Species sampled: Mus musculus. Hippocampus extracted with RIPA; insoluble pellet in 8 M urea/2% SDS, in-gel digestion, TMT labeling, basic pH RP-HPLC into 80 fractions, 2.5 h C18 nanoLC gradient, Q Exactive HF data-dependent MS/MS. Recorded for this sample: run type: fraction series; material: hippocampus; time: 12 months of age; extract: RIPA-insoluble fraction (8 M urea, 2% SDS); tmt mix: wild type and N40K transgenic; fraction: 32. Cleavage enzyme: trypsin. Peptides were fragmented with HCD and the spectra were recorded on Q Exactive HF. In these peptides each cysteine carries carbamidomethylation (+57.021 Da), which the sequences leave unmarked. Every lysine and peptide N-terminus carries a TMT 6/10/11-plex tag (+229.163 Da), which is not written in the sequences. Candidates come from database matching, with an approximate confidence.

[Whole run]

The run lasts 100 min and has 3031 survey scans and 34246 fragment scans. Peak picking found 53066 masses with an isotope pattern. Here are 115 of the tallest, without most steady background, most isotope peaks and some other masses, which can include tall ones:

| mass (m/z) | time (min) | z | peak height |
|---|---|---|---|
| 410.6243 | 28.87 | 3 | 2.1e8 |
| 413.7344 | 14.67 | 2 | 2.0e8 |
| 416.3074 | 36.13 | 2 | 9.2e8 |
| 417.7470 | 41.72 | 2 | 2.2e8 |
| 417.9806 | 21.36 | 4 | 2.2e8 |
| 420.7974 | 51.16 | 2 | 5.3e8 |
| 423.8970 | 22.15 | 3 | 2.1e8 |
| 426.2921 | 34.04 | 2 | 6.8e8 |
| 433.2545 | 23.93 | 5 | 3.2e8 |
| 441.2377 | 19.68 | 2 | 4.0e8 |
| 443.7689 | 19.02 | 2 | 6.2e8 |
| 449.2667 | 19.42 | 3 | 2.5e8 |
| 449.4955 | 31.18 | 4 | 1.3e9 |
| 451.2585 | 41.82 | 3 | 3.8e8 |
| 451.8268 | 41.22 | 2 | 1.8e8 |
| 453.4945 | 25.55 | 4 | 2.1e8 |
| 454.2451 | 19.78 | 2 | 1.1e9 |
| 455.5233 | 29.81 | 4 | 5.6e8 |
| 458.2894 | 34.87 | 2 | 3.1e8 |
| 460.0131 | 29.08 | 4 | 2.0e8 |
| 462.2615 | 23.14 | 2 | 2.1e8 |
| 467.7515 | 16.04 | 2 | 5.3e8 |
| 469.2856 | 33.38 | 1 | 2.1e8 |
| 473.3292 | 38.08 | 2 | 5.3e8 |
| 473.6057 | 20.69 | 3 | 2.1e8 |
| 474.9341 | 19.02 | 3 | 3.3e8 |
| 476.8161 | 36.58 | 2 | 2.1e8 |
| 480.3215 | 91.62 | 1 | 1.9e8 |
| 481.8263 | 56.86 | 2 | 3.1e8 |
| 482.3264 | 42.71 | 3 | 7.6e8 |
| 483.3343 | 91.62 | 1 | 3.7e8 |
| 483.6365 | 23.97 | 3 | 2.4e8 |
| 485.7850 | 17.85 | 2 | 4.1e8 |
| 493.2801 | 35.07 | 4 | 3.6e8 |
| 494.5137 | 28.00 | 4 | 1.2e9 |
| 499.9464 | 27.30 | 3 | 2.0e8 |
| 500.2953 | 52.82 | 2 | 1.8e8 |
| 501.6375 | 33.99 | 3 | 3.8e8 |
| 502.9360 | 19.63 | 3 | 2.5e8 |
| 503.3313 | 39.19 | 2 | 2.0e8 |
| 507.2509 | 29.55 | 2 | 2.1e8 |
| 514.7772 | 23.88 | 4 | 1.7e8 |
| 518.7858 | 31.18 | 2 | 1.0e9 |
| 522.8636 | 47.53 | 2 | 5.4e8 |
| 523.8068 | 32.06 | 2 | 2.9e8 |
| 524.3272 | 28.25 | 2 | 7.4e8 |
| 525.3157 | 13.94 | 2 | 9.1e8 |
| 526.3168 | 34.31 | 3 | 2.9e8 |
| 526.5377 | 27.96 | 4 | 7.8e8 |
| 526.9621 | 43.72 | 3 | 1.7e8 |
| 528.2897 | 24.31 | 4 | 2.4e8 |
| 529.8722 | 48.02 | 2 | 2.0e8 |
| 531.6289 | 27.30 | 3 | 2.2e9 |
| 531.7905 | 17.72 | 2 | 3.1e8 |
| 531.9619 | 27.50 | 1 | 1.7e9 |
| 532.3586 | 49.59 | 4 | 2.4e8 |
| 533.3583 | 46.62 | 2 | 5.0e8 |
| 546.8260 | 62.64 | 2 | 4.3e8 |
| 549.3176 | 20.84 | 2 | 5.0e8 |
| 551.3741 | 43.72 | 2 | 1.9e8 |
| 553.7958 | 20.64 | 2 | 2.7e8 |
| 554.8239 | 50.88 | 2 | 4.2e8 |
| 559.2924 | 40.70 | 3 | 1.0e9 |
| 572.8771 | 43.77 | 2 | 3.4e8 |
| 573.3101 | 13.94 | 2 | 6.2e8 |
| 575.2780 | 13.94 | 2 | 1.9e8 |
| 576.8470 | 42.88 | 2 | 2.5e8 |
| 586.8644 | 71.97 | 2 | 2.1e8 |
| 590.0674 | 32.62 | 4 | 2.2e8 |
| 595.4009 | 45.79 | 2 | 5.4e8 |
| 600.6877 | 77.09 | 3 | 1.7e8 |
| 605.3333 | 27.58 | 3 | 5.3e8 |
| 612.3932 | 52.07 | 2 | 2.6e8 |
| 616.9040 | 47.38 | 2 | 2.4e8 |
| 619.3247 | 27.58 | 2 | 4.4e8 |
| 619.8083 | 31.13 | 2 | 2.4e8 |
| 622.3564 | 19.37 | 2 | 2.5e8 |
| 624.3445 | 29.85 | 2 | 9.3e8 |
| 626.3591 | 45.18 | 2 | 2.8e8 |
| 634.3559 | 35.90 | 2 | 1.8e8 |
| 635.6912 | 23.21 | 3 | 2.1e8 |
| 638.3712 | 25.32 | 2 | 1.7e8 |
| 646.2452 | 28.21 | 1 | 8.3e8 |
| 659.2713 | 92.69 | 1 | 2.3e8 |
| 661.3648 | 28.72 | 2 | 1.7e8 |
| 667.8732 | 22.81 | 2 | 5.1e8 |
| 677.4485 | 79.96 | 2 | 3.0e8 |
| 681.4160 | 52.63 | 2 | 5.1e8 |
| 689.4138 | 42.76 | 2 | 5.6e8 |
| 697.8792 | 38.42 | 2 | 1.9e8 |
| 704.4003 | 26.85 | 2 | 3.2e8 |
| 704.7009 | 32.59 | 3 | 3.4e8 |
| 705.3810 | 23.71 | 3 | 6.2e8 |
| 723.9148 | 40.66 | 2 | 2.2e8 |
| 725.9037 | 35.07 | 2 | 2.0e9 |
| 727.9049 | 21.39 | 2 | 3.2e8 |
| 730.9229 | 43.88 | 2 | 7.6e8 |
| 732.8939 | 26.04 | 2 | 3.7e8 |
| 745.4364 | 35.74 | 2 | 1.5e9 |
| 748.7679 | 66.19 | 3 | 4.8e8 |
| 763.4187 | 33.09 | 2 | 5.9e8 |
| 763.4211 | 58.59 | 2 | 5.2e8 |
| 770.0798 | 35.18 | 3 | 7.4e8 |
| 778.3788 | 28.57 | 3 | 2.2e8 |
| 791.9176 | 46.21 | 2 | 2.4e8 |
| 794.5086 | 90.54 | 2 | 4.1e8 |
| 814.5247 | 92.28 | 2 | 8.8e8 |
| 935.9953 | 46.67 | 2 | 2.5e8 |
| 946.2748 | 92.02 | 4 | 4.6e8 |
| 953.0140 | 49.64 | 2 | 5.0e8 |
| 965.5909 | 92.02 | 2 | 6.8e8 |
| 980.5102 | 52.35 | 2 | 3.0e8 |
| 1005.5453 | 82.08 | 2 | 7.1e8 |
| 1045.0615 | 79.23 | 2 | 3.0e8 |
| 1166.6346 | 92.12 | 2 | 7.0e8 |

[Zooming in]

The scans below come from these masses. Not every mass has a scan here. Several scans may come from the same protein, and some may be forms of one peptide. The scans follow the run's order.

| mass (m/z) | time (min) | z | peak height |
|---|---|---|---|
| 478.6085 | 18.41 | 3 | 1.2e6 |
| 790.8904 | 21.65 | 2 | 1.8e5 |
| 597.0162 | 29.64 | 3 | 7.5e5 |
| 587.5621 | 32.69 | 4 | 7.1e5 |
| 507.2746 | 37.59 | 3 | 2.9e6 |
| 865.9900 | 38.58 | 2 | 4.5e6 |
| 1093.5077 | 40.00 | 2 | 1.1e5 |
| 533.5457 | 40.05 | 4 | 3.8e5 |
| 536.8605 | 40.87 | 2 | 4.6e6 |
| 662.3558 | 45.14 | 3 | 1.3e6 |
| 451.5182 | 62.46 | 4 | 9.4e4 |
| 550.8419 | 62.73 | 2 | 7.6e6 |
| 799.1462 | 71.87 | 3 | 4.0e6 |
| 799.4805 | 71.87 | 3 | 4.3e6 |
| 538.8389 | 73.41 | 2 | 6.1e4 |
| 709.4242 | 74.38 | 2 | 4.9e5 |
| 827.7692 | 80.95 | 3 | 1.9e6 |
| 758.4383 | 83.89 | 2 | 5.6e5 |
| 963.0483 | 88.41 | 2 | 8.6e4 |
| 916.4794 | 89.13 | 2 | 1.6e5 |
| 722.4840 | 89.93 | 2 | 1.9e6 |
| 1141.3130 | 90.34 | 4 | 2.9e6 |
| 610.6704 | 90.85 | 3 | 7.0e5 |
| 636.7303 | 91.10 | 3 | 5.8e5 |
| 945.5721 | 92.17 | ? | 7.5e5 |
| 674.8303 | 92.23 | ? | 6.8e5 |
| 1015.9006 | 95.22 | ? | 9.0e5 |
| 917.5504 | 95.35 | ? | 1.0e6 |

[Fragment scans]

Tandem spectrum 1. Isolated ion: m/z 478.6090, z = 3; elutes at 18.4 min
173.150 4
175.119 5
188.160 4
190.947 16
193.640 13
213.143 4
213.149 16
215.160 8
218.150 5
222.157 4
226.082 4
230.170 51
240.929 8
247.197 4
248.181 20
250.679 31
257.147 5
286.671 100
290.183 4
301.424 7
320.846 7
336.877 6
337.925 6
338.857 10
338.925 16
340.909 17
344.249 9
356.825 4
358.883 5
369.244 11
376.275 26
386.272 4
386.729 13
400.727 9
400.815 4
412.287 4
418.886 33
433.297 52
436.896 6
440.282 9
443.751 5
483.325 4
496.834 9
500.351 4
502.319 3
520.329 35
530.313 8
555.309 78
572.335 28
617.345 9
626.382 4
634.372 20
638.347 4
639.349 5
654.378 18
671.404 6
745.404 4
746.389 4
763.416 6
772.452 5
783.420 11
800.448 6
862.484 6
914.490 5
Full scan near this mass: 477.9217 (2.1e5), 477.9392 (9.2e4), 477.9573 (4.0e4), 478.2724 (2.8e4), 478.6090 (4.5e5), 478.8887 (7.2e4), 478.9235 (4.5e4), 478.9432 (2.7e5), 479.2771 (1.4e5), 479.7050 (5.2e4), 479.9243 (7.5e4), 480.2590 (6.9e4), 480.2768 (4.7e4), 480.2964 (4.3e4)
Ion assignments: 376.275 [y1+ +K]; 433.297 [y2+ +G]; 520.329 [y3+ +S]; 634.372 [y4+ +N]; 763.416 [y5+ +E]; 862.484 [y6+ +V]; 386.272 [b1+ +R]; 193.640 [b1++]; 572.335 [b3+ +AD]; 286.671 [b3++]; 671.404 [b4+ +V]; 800.448 [b5+ +E]; 400.727 [b5++]; 914.490 [b6+ +N]; 502.319 [y3-H2O+]; 617.345 [y4-NH3+]; 745.404 [y5-H2O+]; 746.389 [y5-NH3+]; 440.282 [b2-NH3+]; 555.309 [b3-NH3+]; 654.378 [b4-NH3+]; 783.420 [b5-NH3+]; 772.452 [a5+]; 230.170 [cleaved tag]
Peptide candidates:
- RADVENSGK (confident, 99%)
Source protein: Kalirin (Kalrn, A2CG49)

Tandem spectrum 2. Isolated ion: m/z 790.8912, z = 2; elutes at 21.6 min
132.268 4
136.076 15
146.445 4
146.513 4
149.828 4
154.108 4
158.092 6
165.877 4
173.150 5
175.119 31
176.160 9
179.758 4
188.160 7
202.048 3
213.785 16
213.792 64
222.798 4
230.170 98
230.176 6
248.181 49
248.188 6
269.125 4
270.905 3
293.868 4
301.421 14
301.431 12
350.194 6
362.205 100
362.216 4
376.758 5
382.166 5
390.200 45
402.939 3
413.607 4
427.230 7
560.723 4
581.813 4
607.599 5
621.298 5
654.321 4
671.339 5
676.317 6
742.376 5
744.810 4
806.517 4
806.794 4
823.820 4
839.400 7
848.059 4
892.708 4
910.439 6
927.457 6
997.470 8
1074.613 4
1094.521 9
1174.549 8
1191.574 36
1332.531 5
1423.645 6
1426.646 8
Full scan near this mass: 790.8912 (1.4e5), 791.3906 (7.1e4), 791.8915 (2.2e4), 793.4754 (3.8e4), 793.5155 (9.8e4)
Ion assignments: 175.119 [y1+ +R]; 654.321 [y5+]; 839.400 [y7+ +GQ]; 910.439 [y8+ +A]; 997.470 [y9+ +S]; 1094.521 [y10+ +P]; 390.200 [b1+ +C]; 671.339 [b4+ +PPS]; 742.376 [b5+ +A]; 927.457 [b7+ +GQ]; 1191.574 [b9+ +TY]; 158.092 [y1-NH3+]; 1174.549 [b9-NH3+]; 362.205 [a1+]; 136.076 [immonium Y]; 230.170 [cleaved tag]
Peptide candidates:
- CPPSAGQTYSQR (confident, 99%)
Source protein: Sacsin (Sacs, Q9JLC8)

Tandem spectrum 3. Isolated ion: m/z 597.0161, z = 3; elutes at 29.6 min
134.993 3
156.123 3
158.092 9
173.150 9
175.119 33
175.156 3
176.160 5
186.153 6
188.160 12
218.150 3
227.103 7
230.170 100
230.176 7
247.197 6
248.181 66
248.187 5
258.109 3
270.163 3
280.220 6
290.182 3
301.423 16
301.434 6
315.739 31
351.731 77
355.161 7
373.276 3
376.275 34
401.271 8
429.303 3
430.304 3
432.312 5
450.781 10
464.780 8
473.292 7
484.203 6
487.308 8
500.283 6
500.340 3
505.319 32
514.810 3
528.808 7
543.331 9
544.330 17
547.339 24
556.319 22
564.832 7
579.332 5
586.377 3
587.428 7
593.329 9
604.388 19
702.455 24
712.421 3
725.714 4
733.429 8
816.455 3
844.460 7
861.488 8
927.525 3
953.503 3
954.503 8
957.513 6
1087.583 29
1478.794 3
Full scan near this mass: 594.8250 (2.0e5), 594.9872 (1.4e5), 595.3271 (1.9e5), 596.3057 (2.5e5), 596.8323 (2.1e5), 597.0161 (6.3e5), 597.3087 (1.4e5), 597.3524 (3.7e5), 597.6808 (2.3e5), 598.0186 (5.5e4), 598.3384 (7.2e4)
Ion assignments: 376.275 [y1+ +K]; 505.319 [y2+ +E]; 604.388 [y3+ +V]; 733.429 [y4+ +E]; 861.488 [y5+ +Q]; 1087.583 [y7+ +PE]; 587.428 [b1+ +K]; 702.455 [b2+ +D]; 351.731 [b2++]; 464.780 [b4++ +PE]; 528.808 [b5++ +Q]; 593.329 [b6++ +E]; 487.308 [y2-H2O+]; 586.377 [y3-H2O+]; 844.460 [y5-NH3+]; 355.161 [int. PEQ]; 484.203 [int. PEQE]; 230.170 [cleaved tag]
Peptide candidates:
- KDPEQEVEK (confident, 99%)
Source protein: Serrate RNA effector molecule homolog (Srrt, Q99MR6)

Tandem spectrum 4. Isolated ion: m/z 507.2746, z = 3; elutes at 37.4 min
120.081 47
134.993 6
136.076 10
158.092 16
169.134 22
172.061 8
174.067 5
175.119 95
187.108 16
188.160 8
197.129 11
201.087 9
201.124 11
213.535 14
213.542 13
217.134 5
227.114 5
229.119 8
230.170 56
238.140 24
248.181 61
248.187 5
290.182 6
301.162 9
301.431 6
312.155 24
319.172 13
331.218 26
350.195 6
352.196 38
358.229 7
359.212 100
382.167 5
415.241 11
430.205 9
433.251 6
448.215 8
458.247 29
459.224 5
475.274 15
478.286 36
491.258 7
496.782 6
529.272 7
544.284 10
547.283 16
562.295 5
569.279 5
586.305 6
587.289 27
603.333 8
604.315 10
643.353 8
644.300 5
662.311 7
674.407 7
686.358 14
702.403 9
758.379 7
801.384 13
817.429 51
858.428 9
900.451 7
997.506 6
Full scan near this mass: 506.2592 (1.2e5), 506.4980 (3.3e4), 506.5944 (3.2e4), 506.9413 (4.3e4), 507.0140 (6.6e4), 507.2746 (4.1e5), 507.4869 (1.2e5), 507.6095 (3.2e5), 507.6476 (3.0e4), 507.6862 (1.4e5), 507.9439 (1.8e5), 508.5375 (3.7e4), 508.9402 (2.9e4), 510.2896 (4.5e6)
Ion assignments: 175.119 [y1+ +R]; 331.218 [y2+ +R]; 475.274 [y4+ +GS]; 238.140 [y4++]; 604.315 [y5+ +E]; 352.196 [y6++ +V]; 359.212 [b1+ +E]; 603.333 [b3+ +FP]; 702.403 [b4+ +V]; 817.429 [b5+ +D]; 158.092 [y1-NH3+]; 458.247 [y4-NH3+]; 586.305 [y5-H2O+]; 587.289 [y5-NH3+]; 686.358 [y6-NH3+]; 801.384 [y7-NH3+]; 900.451 [y8-NH3+]; 997.506 [y9-NH3+]; 478.286 [a2+]; 674.407 [a4+]; 169.134 [int. PV-CO]; 197.129 [int. PV]; 201.124 [int. VE-CO]; 229.119 [int. VE]; 301.162 [int. GSR]; 312.155 [int. PVD]; 430.205 [int. EGSR]; 459.224 [int. FPVD]; 120.081 [immonium F]; 230.170 [cleaved tag]
Peptide candidates:
- EFPVDVEGSRR (confident, 99%)
Source protein: Kalirin (Kalrn, A2CG49)

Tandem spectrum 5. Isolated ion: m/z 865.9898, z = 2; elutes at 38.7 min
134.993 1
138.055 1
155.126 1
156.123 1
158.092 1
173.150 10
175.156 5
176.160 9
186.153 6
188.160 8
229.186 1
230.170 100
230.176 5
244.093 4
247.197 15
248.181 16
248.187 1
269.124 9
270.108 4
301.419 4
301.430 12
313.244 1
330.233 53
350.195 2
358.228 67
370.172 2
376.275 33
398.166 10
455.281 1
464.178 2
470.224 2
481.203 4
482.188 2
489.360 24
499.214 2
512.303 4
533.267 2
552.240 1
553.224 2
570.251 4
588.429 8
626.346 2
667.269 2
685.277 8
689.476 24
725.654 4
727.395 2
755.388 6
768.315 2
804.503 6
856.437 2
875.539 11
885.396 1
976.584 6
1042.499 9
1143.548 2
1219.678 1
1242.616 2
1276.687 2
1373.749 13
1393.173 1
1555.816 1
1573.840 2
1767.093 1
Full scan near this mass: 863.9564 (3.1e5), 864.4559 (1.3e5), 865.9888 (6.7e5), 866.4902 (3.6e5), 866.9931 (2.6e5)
Ion assignments: 376.275 [y1+ +K]; 489.360 [y2+ +L]; 588.429 [y3+ +V]; 689.476 [y4+ +T]; 804.503 [y5+ +D]; 875.539 [y6+ +A]; 976.584 [y7+ +T]; 1219.678 [y9+ +NE]; 1276.687 [y10+ +G]; 1373.749 [y11+ +P]; 358.228 [b1+ +Q]; 455.281 [b2+ +P]; 512.303 [b3+ +G]; 626.346 [b4+ +N]; 755.388 [b5+ +E]; 856.437 [b6+ +T]; 1042.499 [b8+ +AD]; 1143.548 [b9+ +T]; 1242.616 [b10+ +V]; 330.233 [a1+]; 727.395 [a5+]; 244.093 [int. NE]; 269.124 [int. PGN]; 398.166 [int. PGNE]; 499.214 [int. PGNET]; 570.251 [int. PGNETA]; 230.170 [cleaved tag]
Peptide candidates:
- QPGNETADTVLK (confident, 99%)
Source protein: Prefoldin subunit 3 (Vbp1, P61759)

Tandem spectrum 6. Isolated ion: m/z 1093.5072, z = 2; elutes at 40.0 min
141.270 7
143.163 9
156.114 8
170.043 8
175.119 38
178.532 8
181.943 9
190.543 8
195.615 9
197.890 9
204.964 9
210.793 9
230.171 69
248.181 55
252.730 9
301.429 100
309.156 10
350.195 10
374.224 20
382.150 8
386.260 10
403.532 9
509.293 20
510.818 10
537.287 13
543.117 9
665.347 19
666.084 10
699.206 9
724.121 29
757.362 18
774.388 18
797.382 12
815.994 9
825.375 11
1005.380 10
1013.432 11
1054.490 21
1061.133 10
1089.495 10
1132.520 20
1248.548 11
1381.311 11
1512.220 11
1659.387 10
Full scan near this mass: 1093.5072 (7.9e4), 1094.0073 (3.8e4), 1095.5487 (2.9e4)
Ion assignments: 175.119 [y1+ +R]; 774.388 [y6+]; 1132.520 [y9+ +TPC]; 374.224 [b2+ +GS]; 537.287 [b3+ +Y]; 665.347 [b4+ +Q]; 825.375 [b5+ +C]; 757.362 [y6-NH3+]; 509.293 [a3+]; 797.382 [a5+]; 309.156 [int. PPN]; 230.171 [cleaved tag]
Peptide candidates:
- GSYQCIDTPCPPNYQR via the M+1 peak (probable, 90%)
Source protein: Hemicentin-1 (Hmcn1, D3YXG0)

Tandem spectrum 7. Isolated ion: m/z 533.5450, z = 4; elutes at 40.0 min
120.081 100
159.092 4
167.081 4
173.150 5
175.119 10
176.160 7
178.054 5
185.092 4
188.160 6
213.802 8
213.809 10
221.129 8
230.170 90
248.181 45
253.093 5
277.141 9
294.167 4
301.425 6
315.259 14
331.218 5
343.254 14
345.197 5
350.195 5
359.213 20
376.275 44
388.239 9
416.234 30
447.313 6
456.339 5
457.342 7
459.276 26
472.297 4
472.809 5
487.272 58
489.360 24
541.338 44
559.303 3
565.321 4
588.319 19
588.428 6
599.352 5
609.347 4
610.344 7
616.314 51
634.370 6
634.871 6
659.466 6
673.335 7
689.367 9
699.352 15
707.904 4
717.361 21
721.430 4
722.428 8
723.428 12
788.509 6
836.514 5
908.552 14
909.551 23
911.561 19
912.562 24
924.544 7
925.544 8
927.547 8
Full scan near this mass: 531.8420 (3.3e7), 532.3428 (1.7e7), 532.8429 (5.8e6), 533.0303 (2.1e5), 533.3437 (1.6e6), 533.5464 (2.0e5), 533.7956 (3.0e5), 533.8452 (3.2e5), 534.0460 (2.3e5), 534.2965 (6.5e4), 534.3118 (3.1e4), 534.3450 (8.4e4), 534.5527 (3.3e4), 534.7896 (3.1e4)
Ion assignments: 376.275 [y1+ +K]; 489.360 [y2+ +L]; 659.466 [y4+ +GI]; 788.509 [y5+ +E]; 472.809 [y6++ +R]; 541.338 [y7++ +H]; 634.370 [y9++ +AD]; 707.904 [y10++ +F]; 359.213 [b1+ +E]; 416.234 [b2+ +G]; 487.272 [b3+ +A]; 616.314 [b4+ +E]; 717.361 [b5+ +T]; 699.352 [b5-H2O+]; 331.218 [a1+]; 388.239 [a2+]; 459.276 [a3+]; 588.319 [a4+]; 689.367 [a5+]; 253.093 [int. DH]; 294.167 [int. HR]; 120.081 [immonium F]; 230.170 [cleaved tag]; 634.871 [y9++ iso1]
Peptide candidates:
- EGAETFADHREGILK (confident, 99%)
Source protein: Talin-1 (Tln1, P26039)

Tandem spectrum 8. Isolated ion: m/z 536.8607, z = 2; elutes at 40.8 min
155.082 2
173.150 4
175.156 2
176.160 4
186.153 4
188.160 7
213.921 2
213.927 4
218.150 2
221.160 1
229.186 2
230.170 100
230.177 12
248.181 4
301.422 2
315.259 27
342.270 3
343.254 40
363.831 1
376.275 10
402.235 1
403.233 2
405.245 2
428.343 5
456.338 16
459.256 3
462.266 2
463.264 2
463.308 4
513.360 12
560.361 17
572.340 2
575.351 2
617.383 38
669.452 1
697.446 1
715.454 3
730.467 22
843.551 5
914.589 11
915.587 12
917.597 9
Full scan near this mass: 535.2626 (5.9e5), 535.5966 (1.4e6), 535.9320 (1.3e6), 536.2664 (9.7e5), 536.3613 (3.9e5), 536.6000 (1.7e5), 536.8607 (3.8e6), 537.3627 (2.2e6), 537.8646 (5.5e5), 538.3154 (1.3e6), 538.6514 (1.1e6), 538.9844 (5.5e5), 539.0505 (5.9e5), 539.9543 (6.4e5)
Ion assignments: none made
Peptide candidates: none found

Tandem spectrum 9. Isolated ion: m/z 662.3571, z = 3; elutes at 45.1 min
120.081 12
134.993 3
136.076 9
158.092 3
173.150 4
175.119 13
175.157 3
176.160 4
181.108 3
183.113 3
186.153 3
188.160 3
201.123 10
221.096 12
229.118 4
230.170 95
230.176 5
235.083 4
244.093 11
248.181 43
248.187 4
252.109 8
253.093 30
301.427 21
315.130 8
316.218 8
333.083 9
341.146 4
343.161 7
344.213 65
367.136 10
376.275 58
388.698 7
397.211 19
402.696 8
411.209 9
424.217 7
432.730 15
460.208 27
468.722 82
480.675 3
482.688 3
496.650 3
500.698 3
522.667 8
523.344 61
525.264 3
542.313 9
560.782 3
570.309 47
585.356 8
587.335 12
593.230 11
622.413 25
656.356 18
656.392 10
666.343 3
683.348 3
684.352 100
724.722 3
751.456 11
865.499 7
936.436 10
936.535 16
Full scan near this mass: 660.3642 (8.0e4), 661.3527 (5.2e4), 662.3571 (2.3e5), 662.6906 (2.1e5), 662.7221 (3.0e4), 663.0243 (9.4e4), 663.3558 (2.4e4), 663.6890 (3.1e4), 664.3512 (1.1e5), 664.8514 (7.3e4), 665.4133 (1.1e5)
Ion assignments: 376.275 [y1+ +K]; 523.344 [y2+ +F]; 622.413 [y3+ +V]; 751.456 [y4+ +E]; 865.499 [y5+ +N]; 936.535 [y6+ +A]; 344.213 [b1+ +N]; 570.309 [b3+ +PE]; 684.352 [b4+ +N]; 411.209 [b5++ +H]; 936.436 [b6+ +D]; 468.722 [b6++]; 525.264 [b7++ +I]; 560.782 [b8++ +A]; 666.343 [b4-H2O+]; 402.696 [b5-NH3++]; 460.208 [b6-NH3++]; 316.218 [a1+]; 542.313 [a3+]; 656.356 [prec-H2O+++]; 201.123 [int. DI-CO]; 229.118 [int. DI]; 244.093 [int. EN]; 252.109 [int. NH]; 253.093 [int. HD]; 315.130 [int. ANE]; 341.146 [int. PEN]; 343.161 [int. NEV]; 367.136 [int. NHD]; 593.230 [int. PENHD]; 120.081 [immonium F]; 230.170 [cleaved tag]
Peptide candidates:
- NPENHDIANEVFK (confident, 99%)
Source protein: Sacsin (Sacs, Q9JLC8)

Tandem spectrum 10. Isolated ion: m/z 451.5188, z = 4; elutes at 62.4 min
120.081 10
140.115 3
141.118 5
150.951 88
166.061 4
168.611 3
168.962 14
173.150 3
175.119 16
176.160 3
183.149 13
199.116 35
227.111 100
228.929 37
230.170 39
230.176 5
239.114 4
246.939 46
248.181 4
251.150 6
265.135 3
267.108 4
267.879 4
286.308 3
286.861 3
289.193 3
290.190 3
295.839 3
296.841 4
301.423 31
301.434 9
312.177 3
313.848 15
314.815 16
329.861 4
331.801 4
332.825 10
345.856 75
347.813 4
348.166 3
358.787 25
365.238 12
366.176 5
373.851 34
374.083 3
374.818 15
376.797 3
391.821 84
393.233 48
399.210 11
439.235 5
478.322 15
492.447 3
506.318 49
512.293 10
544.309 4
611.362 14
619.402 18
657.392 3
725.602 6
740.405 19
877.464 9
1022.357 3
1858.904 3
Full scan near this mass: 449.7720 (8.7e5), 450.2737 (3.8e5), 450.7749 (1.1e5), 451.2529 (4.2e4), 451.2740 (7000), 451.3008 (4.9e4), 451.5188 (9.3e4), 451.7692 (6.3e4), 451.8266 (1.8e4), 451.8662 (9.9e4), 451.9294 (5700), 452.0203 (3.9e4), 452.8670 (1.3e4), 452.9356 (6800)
Ion assignments: 175.119 [y1+ +R]; 399.210 [y3+ +HS]; 512.293 [y4+ +I]; 611.362 [y5+ +V]; 740.405 [y6+ +E]; 877.464 [y7+ +H]; 439.235 [y7++]; 544.309 [y9++ +PI]; 393.233 [b1+ +Y]; 506.318 [b2+ +L]; 619.402 [b3+ +L]; 365.238 [a1+]; 478.322 [a2+]; 348.166 [int. HEV-H2O]; 366.176 [int. HEV]; 230.170 [cleaved tag]
Peptide candidates:
- YLLPPIHEVIHSR (confident, 99%)
Source protein: Hyaluronan and proteoglycan link protein 2 (Hapln2, Q9ESM3)

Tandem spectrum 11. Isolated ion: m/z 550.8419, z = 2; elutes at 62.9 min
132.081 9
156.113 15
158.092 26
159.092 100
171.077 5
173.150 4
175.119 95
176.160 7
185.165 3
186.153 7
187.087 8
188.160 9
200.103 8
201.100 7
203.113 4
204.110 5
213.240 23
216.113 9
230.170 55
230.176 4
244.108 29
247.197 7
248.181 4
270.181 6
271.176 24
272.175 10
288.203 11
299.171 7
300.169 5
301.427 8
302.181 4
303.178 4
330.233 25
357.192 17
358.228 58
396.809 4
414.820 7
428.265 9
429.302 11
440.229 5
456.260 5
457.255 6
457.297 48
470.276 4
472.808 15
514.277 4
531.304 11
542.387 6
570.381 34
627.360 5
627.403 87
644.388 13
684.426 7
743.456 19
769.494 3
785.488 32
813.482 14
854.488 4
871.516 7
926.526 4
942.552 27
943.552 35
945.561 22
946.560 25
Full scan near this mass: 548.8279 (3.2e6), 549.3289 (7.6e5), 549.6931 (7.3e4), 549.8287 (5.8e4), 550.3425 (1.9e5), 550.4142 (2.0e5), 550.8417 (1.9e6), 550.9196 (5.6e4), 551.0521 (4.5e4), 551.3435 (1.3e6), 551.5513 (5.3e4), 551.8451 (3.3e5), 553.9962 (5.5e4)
Ion assignments: 175.119 [y1+ +R]; 288.203 [y2+ +I]; 531.304 [y4+ +GW]; 644.388 [y5+ +L]; 743.456 [y6+ +V]; 358.228 [b1+ +Q]; 457.297 [b2+ +V]; 570.381 [b3+ +L]; 627.403 [b4+ +G]; 813.482 [b5+ +W]; 158.092 [y1-NH3+]; 271.176 [y2-NH3+]; 457.255 [y3-NH3+]; 514.277 [y4-NH3+]; 627.360 [y5-NH3+]; 330.233 [a1+]; 429.302 [a2+]; 542.387 [a3+]; 785.488 [a5+]; 216.113 [int. GW-CO]; 244.108 [int. GW]; 270.181 [int. VLG]; 272.175 [int. WI-CO]; 300.169 [int. WI]; 357.192 [int. LGW]; 456.260 [int. VLGW]; 470.276 [int. LGWI]; 159.092 [immonium W]; 230.170 [cleaved tag]
Peptide candidates:
- QVLGWIR (confident, 99%)
Source protein: Kalirin (Kalrn, A2CG49) (or a close relative)

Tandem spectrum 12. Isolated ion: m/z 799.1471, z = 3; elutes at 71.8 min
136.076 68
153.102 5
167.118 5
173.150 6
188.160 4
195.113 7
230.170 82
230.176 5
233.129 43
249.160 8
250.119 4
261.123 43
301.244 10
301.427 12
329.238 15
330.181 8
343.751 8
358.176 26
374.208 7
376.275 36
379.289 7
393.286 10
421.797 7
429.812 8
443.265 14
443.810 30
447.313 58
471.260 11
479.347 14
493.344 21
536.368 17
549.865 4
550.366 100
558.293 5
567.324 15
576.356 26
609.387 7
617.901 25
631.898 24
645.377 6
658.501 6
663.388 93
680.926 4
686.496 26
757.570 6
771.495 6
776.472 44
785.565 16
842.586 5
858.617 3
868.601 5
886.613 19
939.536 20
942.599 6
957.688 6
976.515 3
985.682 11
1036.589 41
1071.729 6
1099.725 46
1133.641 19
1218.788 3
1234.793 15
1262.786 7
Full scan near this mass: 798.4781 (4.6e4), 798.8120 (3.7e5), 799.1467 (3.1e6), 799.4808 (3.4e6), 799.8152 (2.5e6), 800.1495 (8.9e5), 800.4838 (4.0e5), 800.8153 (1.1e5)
Ion assignments: 376.275 [y1+ +K]; 447.313 [y2+ +A]; 576.356 [y3+ +E]; 663.388 [y4+ +S]; 776.472 [y5+ +I]; 939.536 [y6+ +Y]; 1036.589 [y7+ +P]; 1133.641 [y8+ +P]; 567.324 [y8++]; 329.238 [b1+ +V]; 686.496 [b2+ +K]; 343.751 [b2++]; 785.565 [b3+ +V]; 393.286 [b3++]; 886.613 [b4+ +T]; 443.810 [b4++]; 985.682 [b5+ +V]; 493.344 [b5++]; 1099.725 [b6+ +N]; 550.366 [b6++]; 1262.786 [b7+ +Y]; 631.898 [b7++]; 645.377 [y4-H2O+]; 868.601 [b4-H2O+]; 301.244 [a1+]; 658.501 [a2+]; 757.570 [a3+]; 858.617 [a4+]; 957.688 [a5+]; 1071.729 [a6+]; 1234.793 [a7+]; 167.118 [int. PP-CO]; 195.113 [int. PP]; 233.129 [int. YP-CO]; 261.123 [int. YP]; 358.176 [int. YPP]; 374.208 [int. PYI]; 471.260 [int. PPYI]; 558.293 [int. PPYIS]; 136.076 [immonium Y]; 230.170 [cleaved tag]
Peptide candidates:
- VKVTVNYPPYISEAK (confident, 99%)
Source protein: Neurotrimin (Ntm, Q99PJ0)

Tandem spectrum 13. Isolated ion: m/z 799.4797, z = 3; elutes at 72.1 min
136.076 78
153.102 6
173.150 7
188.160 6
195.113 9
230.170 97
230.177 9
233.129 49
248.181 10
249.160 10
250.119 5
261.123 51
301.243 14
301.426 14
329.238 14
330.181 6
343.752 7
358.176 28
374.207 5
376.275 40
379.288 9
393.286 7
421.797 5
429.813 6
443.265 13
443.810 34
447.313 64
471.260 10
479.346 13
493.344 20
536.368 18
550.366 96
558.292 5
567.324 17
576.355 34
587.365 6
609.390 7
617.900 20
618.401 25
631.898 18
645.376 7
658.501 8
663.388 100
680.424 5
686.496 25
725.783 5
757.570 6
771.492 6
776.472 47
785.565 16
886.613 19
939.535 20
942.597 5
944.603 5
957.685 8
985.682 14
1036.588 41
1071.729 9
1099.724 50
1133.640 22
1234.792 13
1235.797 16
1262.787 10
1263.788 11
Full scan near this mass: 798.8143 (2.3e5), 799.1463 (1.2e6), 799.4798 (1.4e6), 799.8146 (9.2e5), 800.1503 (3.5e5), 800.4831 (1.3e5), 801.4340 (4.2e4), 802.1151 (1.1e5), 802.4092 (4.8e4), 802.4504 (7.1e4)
Ion assignments: 376.275 [y1+ +K]; 447.313 [y2+ +A]; 576.355 [y3+ +E]; 663.388 [y4+ +S]; 776.472 [y5+ +I]; 939.535 [y6+ +Y]; 1036.588 [y7+ +P]; 1133.640 [y8+ +P]; 567.324 [y8++]; 329.238 [b1+ +V]; 686.496 [b2+ +K]; 343.752 [b2++]; 785.565 [b3+ +V]; 393.286 [b3++]; 886.613 [b4+ +T]; 443.810 [b4++]; 985.682 [b5+ +V]; 493.344 [b5++]; 1099.724 [b6+ +N]; 550.366 [b6++]; 1262.787 [b7+ +Y]; 631.898 [b7++]; 680.424 [b8++ +P]; 645.376 [y4-H2O+]; 301.243 [a1+]; 658.501 [a2+]; 757.570 [a3+]; 957.685 [a5+]; 1071.729 [a6+]; 1234.792 [a7+]; 195.113 [int. PP]; 233.129 [int. YP-CO]; 261.123 [int. YP]; 358.176 [int. YPP]; 374.207 [int. PYI]; 471.260 [int. PPYI]; 558.292 [int. PPYIS]; 136.076 [immonium Y]; 230.170 [cleaved tag]; 1235.797 [a7+ iso1]; 1263.788 [b7+ iso1]
Peptide candidates:
- VKVTVNYPPYISEAK via the M+1 peak (confident, 99%)
Source protein: Neurotrimin (Ntm, Q99PJ0)

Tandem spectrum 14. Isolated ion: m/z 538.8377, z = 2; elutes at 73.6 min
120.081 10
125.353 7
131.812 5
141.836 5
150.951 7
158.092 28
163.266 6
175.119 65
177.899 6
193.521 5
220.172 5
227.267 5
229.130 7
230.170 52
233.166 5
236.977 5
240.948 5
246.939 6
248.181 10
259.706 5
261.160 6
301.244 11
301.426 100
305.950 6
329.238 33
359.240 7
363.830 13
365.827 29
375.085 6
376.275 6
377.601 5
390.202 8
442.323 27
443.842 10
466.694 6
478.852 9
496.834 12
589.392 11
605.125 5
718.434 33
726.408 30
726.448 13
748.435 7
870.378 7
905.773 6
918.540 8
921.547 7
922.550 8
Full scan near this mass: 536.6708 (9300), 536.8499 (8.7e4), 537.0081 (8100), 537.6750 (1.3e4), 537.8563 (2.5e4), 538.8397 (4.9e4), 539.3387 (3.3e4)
Ion assignments: 175.119 [y1+ +R]; 359.240 [y3+ +LA]; 748.435 [y6+ +LFE]; 329.238 [b1+ +V]; 442.323 [b2+ +L]; 589.392 [b3+ +F]; 718.434 [b4+ +E]; 158.092 [y1-NH3+]; 229.130 [y2-NH3+]; 301.244 [a1+]; 390.202 [int. LFE]; 120.081 [immonium F]; 230.170 [cleaved tag]
Peptide candidates:
- VLFELAR (probable, 90%)
Source protein: Katanin p60 ATPase-containing subunit A-like 2 (Katnal2, Q9D3R6)

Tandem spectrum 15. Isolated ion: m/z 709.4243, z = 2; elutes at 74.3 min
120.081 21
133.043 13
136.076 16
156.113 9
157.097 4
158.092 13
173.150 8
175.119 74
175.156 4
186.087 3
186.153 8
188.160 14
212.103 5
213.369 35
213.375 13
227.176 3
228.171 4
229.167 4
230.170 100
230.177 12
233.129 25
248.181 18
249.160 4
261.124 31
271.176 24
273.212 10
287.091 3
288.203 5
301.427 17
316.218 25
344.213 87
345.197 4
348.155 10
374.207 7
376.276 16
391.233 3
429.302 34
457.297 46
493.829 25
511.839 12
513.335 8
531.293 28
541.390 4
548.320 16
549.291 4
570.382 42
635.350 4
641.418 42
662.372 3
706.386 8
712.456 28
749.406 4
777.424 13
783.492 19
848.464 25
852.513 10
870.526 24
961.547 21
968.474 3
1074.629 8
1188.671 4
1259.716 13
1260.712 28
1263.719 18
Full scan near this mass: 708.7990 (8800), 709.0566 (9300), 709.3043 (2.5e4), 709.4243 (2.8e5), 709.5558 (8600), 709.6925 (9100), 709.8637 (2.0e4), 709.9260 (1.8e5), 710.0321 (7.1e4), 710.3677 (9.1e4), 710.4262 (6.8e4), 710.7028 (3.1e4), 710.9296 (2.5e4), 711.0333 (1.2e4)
Ion assignments: 175.119 [y1+ +R]; 288.203 [y2+ +I]; 548.320 [y4+ +PY]; 635.350 [y5+ +S]; 706.386 [y6+ +A]; 777.424 [y7+ +A]; 848.464 [y8+ +A]; 961.547 [y9+ +L]; 1074.629 [y10+ +I]; 344.213 [b1+ +N]; 457.297 [b2+ +I]; 570.382 [b3+ +L]; 641.418 [b4+ +A]; 712.456 [b5+ +A]; 783.492 [b6+ +A]; 870.526 [b7+ +S]; 158.092 [y1-NH3+]; 271.176 [y2-NH3+]; 531.293 [y4-NH3+]; 852.513 [b7-H2O+]; 316.218 [a1+]; 429.302 [a2+]; 227.176 [int. IL]; 233.129 [int. PY-CO]; 261.124 [int. PY]; 348.155 [int. SPY]; 374.207 [int. PYI]; 136.076 [immonium Y]; 230.170 [cleaved tag]
Peptide candidates:
- NILAAASPYIR (confident, 99%)
Source protein: Gigaxonin (Gan, Q8CA72)

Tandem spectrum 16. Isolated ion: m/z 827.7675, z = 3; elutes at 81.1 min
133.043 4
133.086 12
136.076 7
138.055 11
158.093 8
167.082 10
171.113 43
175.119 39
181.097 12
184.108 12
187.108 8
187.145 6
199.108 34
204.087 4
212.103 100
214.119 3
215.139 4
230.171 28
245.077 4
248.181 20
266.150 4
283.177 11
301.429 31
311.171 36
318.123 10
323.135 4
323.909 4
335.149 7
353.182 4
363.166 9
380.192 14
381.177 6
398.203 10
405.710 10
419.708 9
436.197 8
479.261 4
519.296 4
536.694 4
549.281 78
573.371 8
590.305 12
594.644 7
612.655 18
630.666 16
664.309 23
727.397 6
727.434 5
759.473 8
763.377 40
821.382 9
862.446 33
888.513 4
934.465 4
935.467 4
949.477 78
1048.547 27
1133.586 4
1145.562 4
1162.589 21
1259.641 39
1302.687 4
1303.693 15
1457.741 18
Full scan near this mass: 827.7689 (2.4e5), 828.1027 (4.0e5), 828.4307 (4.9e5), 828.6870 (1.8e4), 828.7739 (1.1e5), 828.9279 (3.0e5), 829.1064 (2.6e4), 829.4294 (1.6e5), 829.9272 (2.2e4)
Ion assignments: 175.119 [y1+ +R]; 573.371 [y5+]; 759.473 [y7+ +SV]; 888.513 [y8+ +E]; 1302.687 [y12+]; 419.708 [b4++]; 590.305 [b7++ +LIN[Deamidated]]; 158.093 [y1-NH3+]; 821.382 [b4-NH3+]; 934.465 [b5-NH3+]; 133.043 [immonium C(cam)]; 136.076 [immonium Y]; 230.171 [cleaved tag]; 935.467 [b5-NH3+ iso1]
Peptide candidates:
- YRCELIN[Deamidated]GIEDESVALTLR (likely, 70%)
Source protein: Hyaluronan and proteoglycan link protein 2 (Hapln2, Q9ESM3), if the peptide is right

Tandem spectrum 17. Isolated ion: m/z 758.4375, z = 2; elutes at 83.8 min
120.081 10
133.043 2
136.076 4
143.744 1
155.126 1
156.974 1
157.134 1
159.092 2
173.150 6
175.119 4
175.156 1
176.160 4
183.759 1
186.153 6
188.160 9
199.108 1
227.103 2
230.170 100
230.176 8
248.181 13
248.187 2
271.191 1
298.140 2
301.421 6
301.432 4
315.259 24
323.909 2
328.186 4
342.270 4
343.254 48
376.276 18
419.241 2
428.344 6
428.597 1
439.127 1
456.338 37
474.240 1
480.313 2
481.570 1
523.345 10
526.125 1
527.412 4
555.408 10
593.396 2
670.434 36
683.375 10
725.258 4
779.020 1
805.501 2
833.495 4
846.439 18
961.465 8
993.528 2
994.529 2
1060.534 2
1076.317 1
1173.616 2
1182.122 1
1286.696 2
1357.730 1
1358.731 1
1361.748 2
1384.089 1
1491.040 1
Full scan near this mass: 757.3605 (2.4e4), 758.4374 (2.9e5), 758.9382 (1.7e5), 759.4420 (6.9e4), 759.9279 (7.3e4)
Ion assignments: 376.276 [y1+ +K]; 523.345 [y2+ +F]; 683.375 [y3+ +C]; 846.439 [y4+ +Y]; 961.465 [y5+ +D]; 1060.534 [y6+ +V]; 1173.616 [y7+ +L]; 343.254 [b1+ +L]; 456.338 [b2+ +L]; 555.408 [b3+ +V]; 670.434 [b4+ +D]; 833.495 [b5+ +Y]; 993.528 [b6+ +C]; 315.259 [a1+]; 428.344 [a2+]; 527.412 [a3+]; 805.501 [a5+]; 328.186 [int. LVD]; 439.127 [int. DYC]; 120.081 [immonium F]; 133.043 [immonium C(cam)]; 136.076 [immonium Y]; 230.170 [cleaved tag]; 994.529 [b6+ iso1]
Peptide candidates:
- LLVDYCFK (confident, 99%)
Source protein: Sacsin (Sacs, Q9JLC8)

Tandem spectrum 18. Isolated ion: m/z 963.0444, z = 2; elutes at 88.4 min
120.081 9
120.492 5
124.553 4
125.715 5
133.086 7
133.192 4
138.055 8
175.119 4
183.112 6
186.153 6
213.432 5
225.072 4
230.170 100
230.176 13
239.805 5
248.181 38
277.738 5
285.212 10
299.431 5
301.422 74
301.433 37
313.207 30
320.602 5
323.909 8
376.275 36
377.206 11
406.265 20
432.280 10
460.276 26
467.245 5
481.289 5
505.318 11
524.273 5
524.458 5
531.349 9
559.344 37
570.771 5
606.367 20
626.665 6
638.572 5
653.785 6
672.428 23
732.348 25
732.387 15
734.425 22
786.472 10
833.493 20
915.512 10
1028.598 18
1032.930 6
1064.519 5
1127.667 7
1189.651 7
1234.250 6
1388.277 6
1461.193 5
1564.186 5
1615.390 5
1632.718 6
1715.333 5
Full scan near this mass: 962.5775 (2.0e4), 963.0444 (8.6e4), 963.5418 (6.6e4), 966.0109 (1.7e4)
Ion assignments: 376.275 [y1+ +K]; 505.318 [y2+ +E]; 606.367 [y3+ +T]; 734.425 [y4+ +Q]; 833.493 [y5+ +V]; 377.206 [b1+ +M[Oxidation]]; 524.273 [b2+ +F]; 460.276 [b2-CH4SO+]; 559.344 [b3-CH4SO+]; 672.428 [b4-CH4SO+]; 786.472 [b5-CH4SO+]; 915.512 [b6-CH4SO+]; 1028.598 [b7-CH4SO+]; 1127.667 [b8-CH4SO+]; 120.081 [immonium F]; 230.170 [cleaved tag]
Peptide candidates:
- M[Oxidation]FVLNELVQTEK (confident, 99%)
Source protein: Kalirin (Kalrn, A2CG49)

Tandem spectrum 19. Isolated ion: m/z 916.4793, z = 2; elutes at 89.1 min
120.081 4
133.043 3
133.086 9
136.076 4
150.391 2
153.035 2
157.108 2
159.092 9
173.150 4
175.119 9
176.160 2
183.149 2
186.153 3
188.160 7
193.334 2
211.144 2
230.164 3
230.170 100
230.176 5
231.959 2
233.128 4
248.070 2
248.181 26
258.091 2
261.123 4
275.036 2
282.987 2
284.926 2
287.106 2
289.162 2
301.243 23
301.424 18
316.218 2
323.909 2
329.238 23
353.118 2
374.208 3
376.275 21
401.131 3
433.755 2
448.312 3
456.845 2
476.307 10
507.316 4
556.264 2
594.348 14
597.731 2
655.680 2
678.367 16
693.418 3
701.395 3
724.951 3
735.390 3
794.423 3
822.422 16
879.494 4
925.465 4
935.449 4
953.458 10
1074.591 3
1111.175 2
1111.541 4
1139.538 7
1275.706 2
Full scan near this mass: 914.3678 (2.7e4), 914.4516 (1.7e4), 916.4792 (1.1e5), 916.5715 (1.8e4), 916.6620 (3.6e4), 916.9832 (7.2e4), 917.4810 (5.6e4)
Ion assignments: 376.275 [y1+ +K]; 507.316 [y2+ +M]; 594.348 [y3+ +S]; 693.418 [y4+ +V]; 879.494 [y5+ +W]; 329.238 [b1+ +V]; 476.307 [b2+ +F]; 678.367 [b4+ +SD]; 735.390 [b5+ +G]; 822.422 [b6+ +S]; 953.458 [b7+ +M]; 1139.538 [b8+ +W]; 935.449 [b7-H2O+]; 301.243 [a1+]; 448.312 [a2+]; 794.423 [a6+]; 925.465 [a7+]; 1111.541 [a8+]; 120.081 [immonium F]; 159.092 [immonium W]; 230.170 [cleaved tag]
Peptide candidates:
- VFSDGSMWVSMK (confident, 99%)
Source protein: Sacsin (Sacs, Q9JLC8)

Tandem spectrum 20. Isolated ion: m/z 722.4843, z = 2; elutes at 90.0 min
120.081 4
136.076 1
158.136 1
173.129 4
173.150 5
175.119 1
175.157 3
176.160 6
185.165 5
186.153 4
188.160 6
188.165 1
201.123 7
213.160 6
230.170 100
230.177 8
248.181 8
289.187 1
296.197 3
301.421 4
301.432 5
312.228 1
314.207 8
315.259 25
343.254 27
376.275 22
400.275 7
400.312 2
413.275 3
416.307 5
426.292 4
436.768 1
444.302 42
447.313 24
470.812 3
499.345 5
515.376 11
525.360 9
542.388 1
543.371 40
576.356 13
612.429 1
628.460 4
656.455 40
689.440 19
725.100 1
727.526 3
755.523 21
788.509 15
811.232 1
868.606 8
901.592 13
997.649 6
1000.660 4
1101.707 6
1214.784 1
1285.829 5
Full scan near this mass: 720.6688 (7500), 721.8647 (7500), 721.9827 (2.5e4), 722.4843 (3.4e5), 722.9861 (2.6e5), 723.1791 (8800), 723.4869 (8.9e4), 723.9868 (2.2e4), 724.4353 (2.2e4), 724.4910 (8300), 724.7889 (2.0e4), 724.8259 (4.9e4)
Ion assignments: 376.275 [y1+ +K]; 447.313 [y2+ +A]; 576.356 [y3+ +E]; 689.440 [y4+ +L]; 788.509 [y5+ +V]; 901.592 [y6+ +I]; 1000.660 [y7+ +V]; 1101.707 [y8+ +T]; 343.254 [b1+ +L]; 444.302 [b2+ +T]; 543.371 [b3+ +V]; 656.455 [b4+ +I]; 755.523 [b5+ +V]; 868.606 [b6+ +L]; 997.649 [b7+ +E]; 426.292 [b2-H2O+]; 525.360 [b3-H2O+]; 315.259 [a1+]; 416.307 [a2+]; 515.376 [a3+]; 628.460 [a4+]; 727.526 [a5+]; 173.129 [int. TV-CO]; 185.165 [int. VI-CO]; 201.123 [int. TV]; 213.160 [int. VI]; 296.197 [int. TVI-H2O]; 312.228 [int. VIV]; 314.207 [int. TVI]; 413.275 [int. TVIV]; 230.170 [cleaved tag]
Peptide candidates:
- LTVIVLEAK (confident, 99%)
Source protein: Synaptotagmin-5 (Syt5, Q9R0N5)

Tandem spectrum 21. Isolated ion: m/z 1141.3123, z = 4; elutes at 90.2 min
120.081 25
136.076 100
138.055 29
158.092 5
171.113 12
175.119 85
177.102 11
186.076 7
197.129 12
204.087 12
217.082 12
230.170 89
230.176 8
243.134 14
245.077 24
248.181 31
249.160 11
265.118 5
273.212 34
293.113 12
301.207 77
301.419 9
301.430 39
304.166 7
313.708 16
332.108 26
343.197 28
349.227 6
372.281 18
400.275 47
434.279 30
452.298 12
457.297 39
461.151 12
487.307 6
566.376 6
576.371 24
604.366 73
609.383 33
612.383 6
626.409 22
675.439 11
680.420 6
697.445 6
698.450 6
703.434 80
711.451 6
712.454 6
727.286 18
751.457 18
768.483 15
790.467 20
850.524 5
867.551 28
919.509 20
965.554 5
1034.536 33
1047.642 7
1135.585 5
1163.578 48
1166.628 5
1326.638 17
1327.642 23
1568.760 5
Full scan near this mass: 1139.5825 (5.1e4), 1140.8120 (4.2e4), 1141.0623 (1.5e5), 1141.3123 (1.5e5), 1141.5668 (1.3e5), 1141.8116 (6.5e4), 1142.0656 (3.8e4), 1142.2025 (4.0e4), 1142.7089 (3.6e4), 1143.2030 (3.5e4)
Ion assignments: 175.119 [y1+ +R]; 626.409 [y5+]; 313.708 [y5++]; 697.445 [y6+ +A]; 349.227 [y6++]; 768.483 [y7+ +A]; 867.551 [y8+ +V]; 434.279 [y8++]; 301.207 [b1+ +A]; 400.275 [b2+ +V]; 457.297 [b3+ +G]; 604.366 [b4+ +F]; 703.434 [b5+ +V]; 790.467 [b6+ +S]; 919.509 [b7+ +E]; 1034.536 [b8+ +D]; 1163.578 [b9+ +E]; 1326.638 [b10+ +Y]; 1568.760 [b12+ +LE]; 158.092 [y1-NH3+]; 609.383 [y5-NH3+]; 680.420 [y6-NH3+]; 751.457 [y7-NH3+]; 850.524 [y8-NH3+]; 965.554 [y9-NH3+]; 1166.628 [y11-NH3+]; 273.212 [a1+]; 372.281 [a2+]; 576.371 [a4+]; 675.439 [a5+]; 1135.585 [a9+]; 171.113 [int. GI]; 197.129 [int. PV]; 217.082 [int. SE]; 243.134 [int. LE]; 245.077 [int. ED]; 265.118 [int. EY-CO]; 293.113 [int. EY]; 304.166 [int. VGF]; 332.108 [int. SED]; 452.298 [int. PVVR]; 461.151 [int. SEDE]; 120.081 [immonium F]; 136.076 [immonium Y]; 230.170 [cleaved tag]; 698.450 [y6+ iso1]; 1327.642 [b10+ iso1]
Peptide candidates:
- AVGFVSEDEYLEIQGITREQSGEYECSASNDVAAPVVRR via the M+2 peak (probable, 85%)
Source protein: Neurotrimin (Ntm, Q99PJ0)

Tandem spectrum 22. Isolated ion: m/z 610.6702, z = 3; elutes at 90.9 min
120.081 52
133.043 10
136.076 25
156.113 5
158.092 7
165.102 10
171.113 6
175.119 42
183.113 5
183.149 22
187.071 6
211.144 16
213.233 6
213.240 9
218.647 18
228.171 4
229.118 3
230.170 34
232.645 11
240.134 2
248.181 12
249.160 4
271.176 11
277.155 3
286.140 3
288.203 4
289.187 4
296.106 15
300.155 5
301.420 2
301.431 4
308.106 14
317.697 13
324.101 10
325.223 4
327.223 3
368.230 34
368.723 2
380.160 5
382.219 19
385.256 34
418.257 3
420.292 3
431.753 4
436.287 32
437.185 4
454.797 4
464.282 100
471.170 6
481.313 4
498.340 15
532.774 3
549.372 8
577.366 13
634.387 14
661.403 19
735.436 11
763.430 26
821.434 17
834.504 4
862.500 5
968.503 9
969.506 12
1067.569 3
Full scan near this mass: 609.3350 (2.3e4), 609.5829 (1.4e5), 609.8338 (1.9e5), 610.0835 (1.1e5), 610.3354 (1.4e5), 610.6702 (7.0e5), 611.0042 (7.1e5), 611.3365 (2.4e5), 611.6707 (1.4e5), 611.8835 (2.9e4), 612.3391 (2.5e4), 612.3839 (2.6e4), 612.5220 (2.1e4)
Ion assignments: 175.119 [y1+ +R]; 288.203 [y2+ +L]; 385.256 [y3+ +P]; 498.340 [y4+ +L]; 661.403 [y5+ +Y]; 821.434 [y6+ +C]; 968.503 [y7+ +F]; 1067.569 [y8+ +V]; 327.223 [b1+ +P]; 464.282 [b2+ +H]; 232.645 [b2++]; 577.366 [b3+ +I]; 289.187 [b3++]; 634.387 [b4+ +G]; 317.697 [b4++]; 763.430 [b5+ +E]; 382.219 [b5++]; 862.500 [b6+ +V]; 431.753 [b6++]; 158.092 [y1-NH3+]; 271.176 [y2-NH3+]; 368.230 [y3-NH3+]; 481.313 [y4-NH3+]; 436.287 [a2+]; 549.372 [a3+]; 735.436 [a5+]; 834.504 [a6+]; 171.113 [int. IG]; 183.149 [int. LP-CO]; 187.071 [int. GE]; 211.144 [int. LP]; 229.118 [int. EV]; 249.160 [int. YL-CO]; 277.155 [int. YL]; 286.140 [int. GEV]; 296.106 [int. CY-CO]; 300.155 [int. IGE]; 308.106 [int. FC]; 324.101 [int. CY]; 437.185 [int. CYL]; 471.170 [int. FCY]; 120.081 [immonium F]; 133.043 [immonium C(cam)]; 136.076 [immonium Y]; 230.170 [cleaved tag]
Peptide candidates:
- PHIGEVFCYLPLR (confident, 99%)
Source protein: Sacsin (Sacs, Q9JLC8)

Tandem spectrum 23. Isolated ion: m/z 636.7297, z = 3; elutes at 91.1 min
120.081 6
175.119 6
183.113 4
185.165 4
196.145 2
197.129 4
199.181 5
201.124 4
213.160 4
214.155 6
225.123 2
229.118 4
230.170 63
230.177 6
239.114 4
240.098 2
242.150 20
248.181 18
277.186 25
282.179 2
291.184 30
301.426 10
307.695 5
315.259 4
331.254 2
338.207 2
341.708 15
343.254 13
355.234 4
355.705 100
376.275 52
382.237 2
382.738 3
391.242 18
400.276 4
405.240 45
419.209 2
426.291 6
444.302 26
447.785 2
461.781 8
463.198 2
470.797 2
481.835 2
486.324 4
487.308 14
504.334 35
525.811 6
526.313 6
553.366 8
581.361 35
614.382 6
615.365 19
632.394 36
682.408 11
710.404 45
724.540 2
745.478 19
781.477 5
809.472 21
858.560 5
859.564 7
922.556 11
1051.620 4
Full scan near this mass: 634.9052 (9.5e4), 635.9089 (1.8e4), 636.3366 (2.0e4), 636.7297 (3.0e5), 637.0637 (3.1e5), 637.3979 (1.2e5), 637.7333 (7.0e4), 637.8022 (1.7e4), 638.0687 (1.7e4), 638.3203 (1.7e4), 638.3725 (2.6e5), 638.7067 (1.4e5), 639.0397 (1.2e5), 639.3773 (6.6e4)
Ion assignments: 376.275 [y1+ +K]; 504.334 [y2+ +Q]; 632.394 [y3+ +Q]; 745.478 [y4+ +I]; 858.560 [y5+ +L]; 343.254 [b1+ +L]; 444.302 [b2+ +T]; 581.361 [b3+ +H]; 291.184 [b3++]; 710.404 [b4+ +E]; 355.705 [b4++]; 809.472 [b5+ +V]; 405.240 [b5++]; 922.556 [b6+ +L]; 461.781 [b6++]; 525.811 [b7++ +Q]; 486.324 [y2-H2O+]; 487.308 [y2-NH3+]; 614.382 [y3-H2O+]; 615.365 [y3-NH3+]; 426.291 [b2-H2O+]; 282.179 [b3-H2O++]; 315.259 [a1+]; 553.366 [a3+]; 682.408 [a4+]; 781.477 [a5+]; 185.165 [int. VL-CO]; 201.124 [int. EV-CO]; 213.160 [int. VL]; 214.155 [int. LQ-CO]; 229.118 [int. EV]; 239.114 [int. TH]; 242.150 [int. LQ]; 355.234 [int. LQL]; 230.170 [cleaved tag]; 526.313 [b7++ iso1]
Peptide candidates:
- LTHEVLQLIQQK (confident, 99%)
Source protein: Hemicentin-1 (Hmcn1, D3YXG0)

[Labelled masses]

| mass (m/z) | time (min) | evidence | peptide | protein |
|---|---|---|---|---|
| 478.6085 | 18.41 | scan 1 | RADVENSGK | Kalrn |
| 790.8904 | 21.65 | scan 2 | CPPSAGQTYSQR | Sacs |
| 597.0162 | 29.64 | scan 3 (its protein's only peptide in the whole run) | KDPEQEVEK | Srrt (rests on one peptide) |
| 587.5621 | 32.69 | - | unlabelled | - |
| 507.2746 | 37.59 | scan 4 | EFPVDVEGSRR | Kalrn |
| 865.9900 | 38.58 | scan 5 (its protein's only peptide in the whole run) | QPGNETADTVLK | Vbp1 (rests on one peptide) |
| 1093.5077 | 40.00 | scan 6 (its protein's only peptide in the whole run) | GSYQCIDTPCPPNYQR via the M+1 peak | Hmcn1 (rests on one peptide) |
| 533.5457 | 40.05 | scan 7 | EGAETFADHREGILK | Tln1 |
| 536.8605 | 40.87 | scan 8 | unlabelled | - |
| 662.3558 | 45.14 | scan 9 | NPENHDIANEVFK | Sacs |
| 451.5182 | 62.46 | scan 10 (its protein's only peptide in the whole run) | YLLPPIHEVIHSR | Hapln2 (rests on one peptide) |
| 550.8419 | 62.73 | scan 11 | QVLGWIR | Kalrn (or a close relative) |
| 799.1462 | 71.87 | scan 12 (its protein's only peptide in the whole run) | VKVTVNYPPYISEAK | Ntm (rests on one peptide) |
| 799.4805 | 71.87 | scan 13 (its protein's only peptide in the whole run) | VKVTVNYPPYISEAK via the M+1 peak | Ntm (rests on one peptide) |
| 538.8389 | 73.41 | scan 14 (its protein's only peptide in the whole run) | VLFELAR | Katnal2 (rests on one peptide) |
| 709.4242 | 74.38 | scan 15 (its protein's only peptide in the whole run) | NILAAASPYIR | Gan (rests on one peptide) |
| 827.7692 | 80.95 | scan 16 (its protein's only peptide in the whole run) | YRCELIN[Deamidated]GIEDESVALTLR (uncertain) | Hapln2, if the peptide is right (rests on one peptide) |
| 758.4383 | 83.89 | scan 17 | LLVDYCFK | Sacs |
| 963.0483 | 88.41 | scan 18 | M[Oxidation]FVLNELVQTEK | Kalrn |
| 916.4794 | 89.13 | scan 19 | VFSDGSMWVSMK | Sacs |
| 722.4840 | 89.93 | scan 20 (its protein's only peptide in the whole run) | LTVIVLEAK | Syt5 (rests on one peptide) |
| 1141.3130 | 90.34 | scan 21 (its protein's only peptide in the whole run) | AVGFVSEDEYLEIQGITREQSGEYECSASNDVAAPVVRR via the M+2 peak | Ntm (rests on one peptide) |
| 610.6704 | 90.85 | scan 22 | PHIGEVFCYLPLR | Sacs |
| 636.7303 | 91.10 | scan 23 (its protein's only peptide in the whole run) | LTHEVLQLIQQK | Hmcn1 (rests on one peptide) |
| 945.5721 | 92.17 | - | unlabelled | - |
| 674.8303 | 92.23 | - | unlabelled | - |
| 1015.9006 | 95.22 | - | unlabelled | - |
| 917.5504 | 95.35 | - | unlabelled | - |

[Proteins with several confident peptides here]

- Scans 1, 4, 11 and 18: 4 peptides of Kalirin (Kalrn, A2CG49). These scans cover residues 197-207, 883-889, 1902-1913 and 2383-2391 of its 2964 residues. 1 of the peptides could also come from a close relative.
- Scans 2, 9, 17, 19 and 22: 5 peptides of Sacsin (Sacs, Q9JLC8). These scans cover residues 1867-1879, 1980-1991, 3136-3143, 4344-4356 and 4423-4434 of its 4582 residues.
- Scans 6 and 23: 2 peptides of Hemicentin-1 (Hmcn1, D3YXG0). These scans cover residues 152-163 and 5493-5508 of its 5634 residues.
- Scans 12, 13 and 21: 2 peptides of Neurotrimin (Ntm, Q99PJ0). These scans cover residues 176-229 of its 344 residues.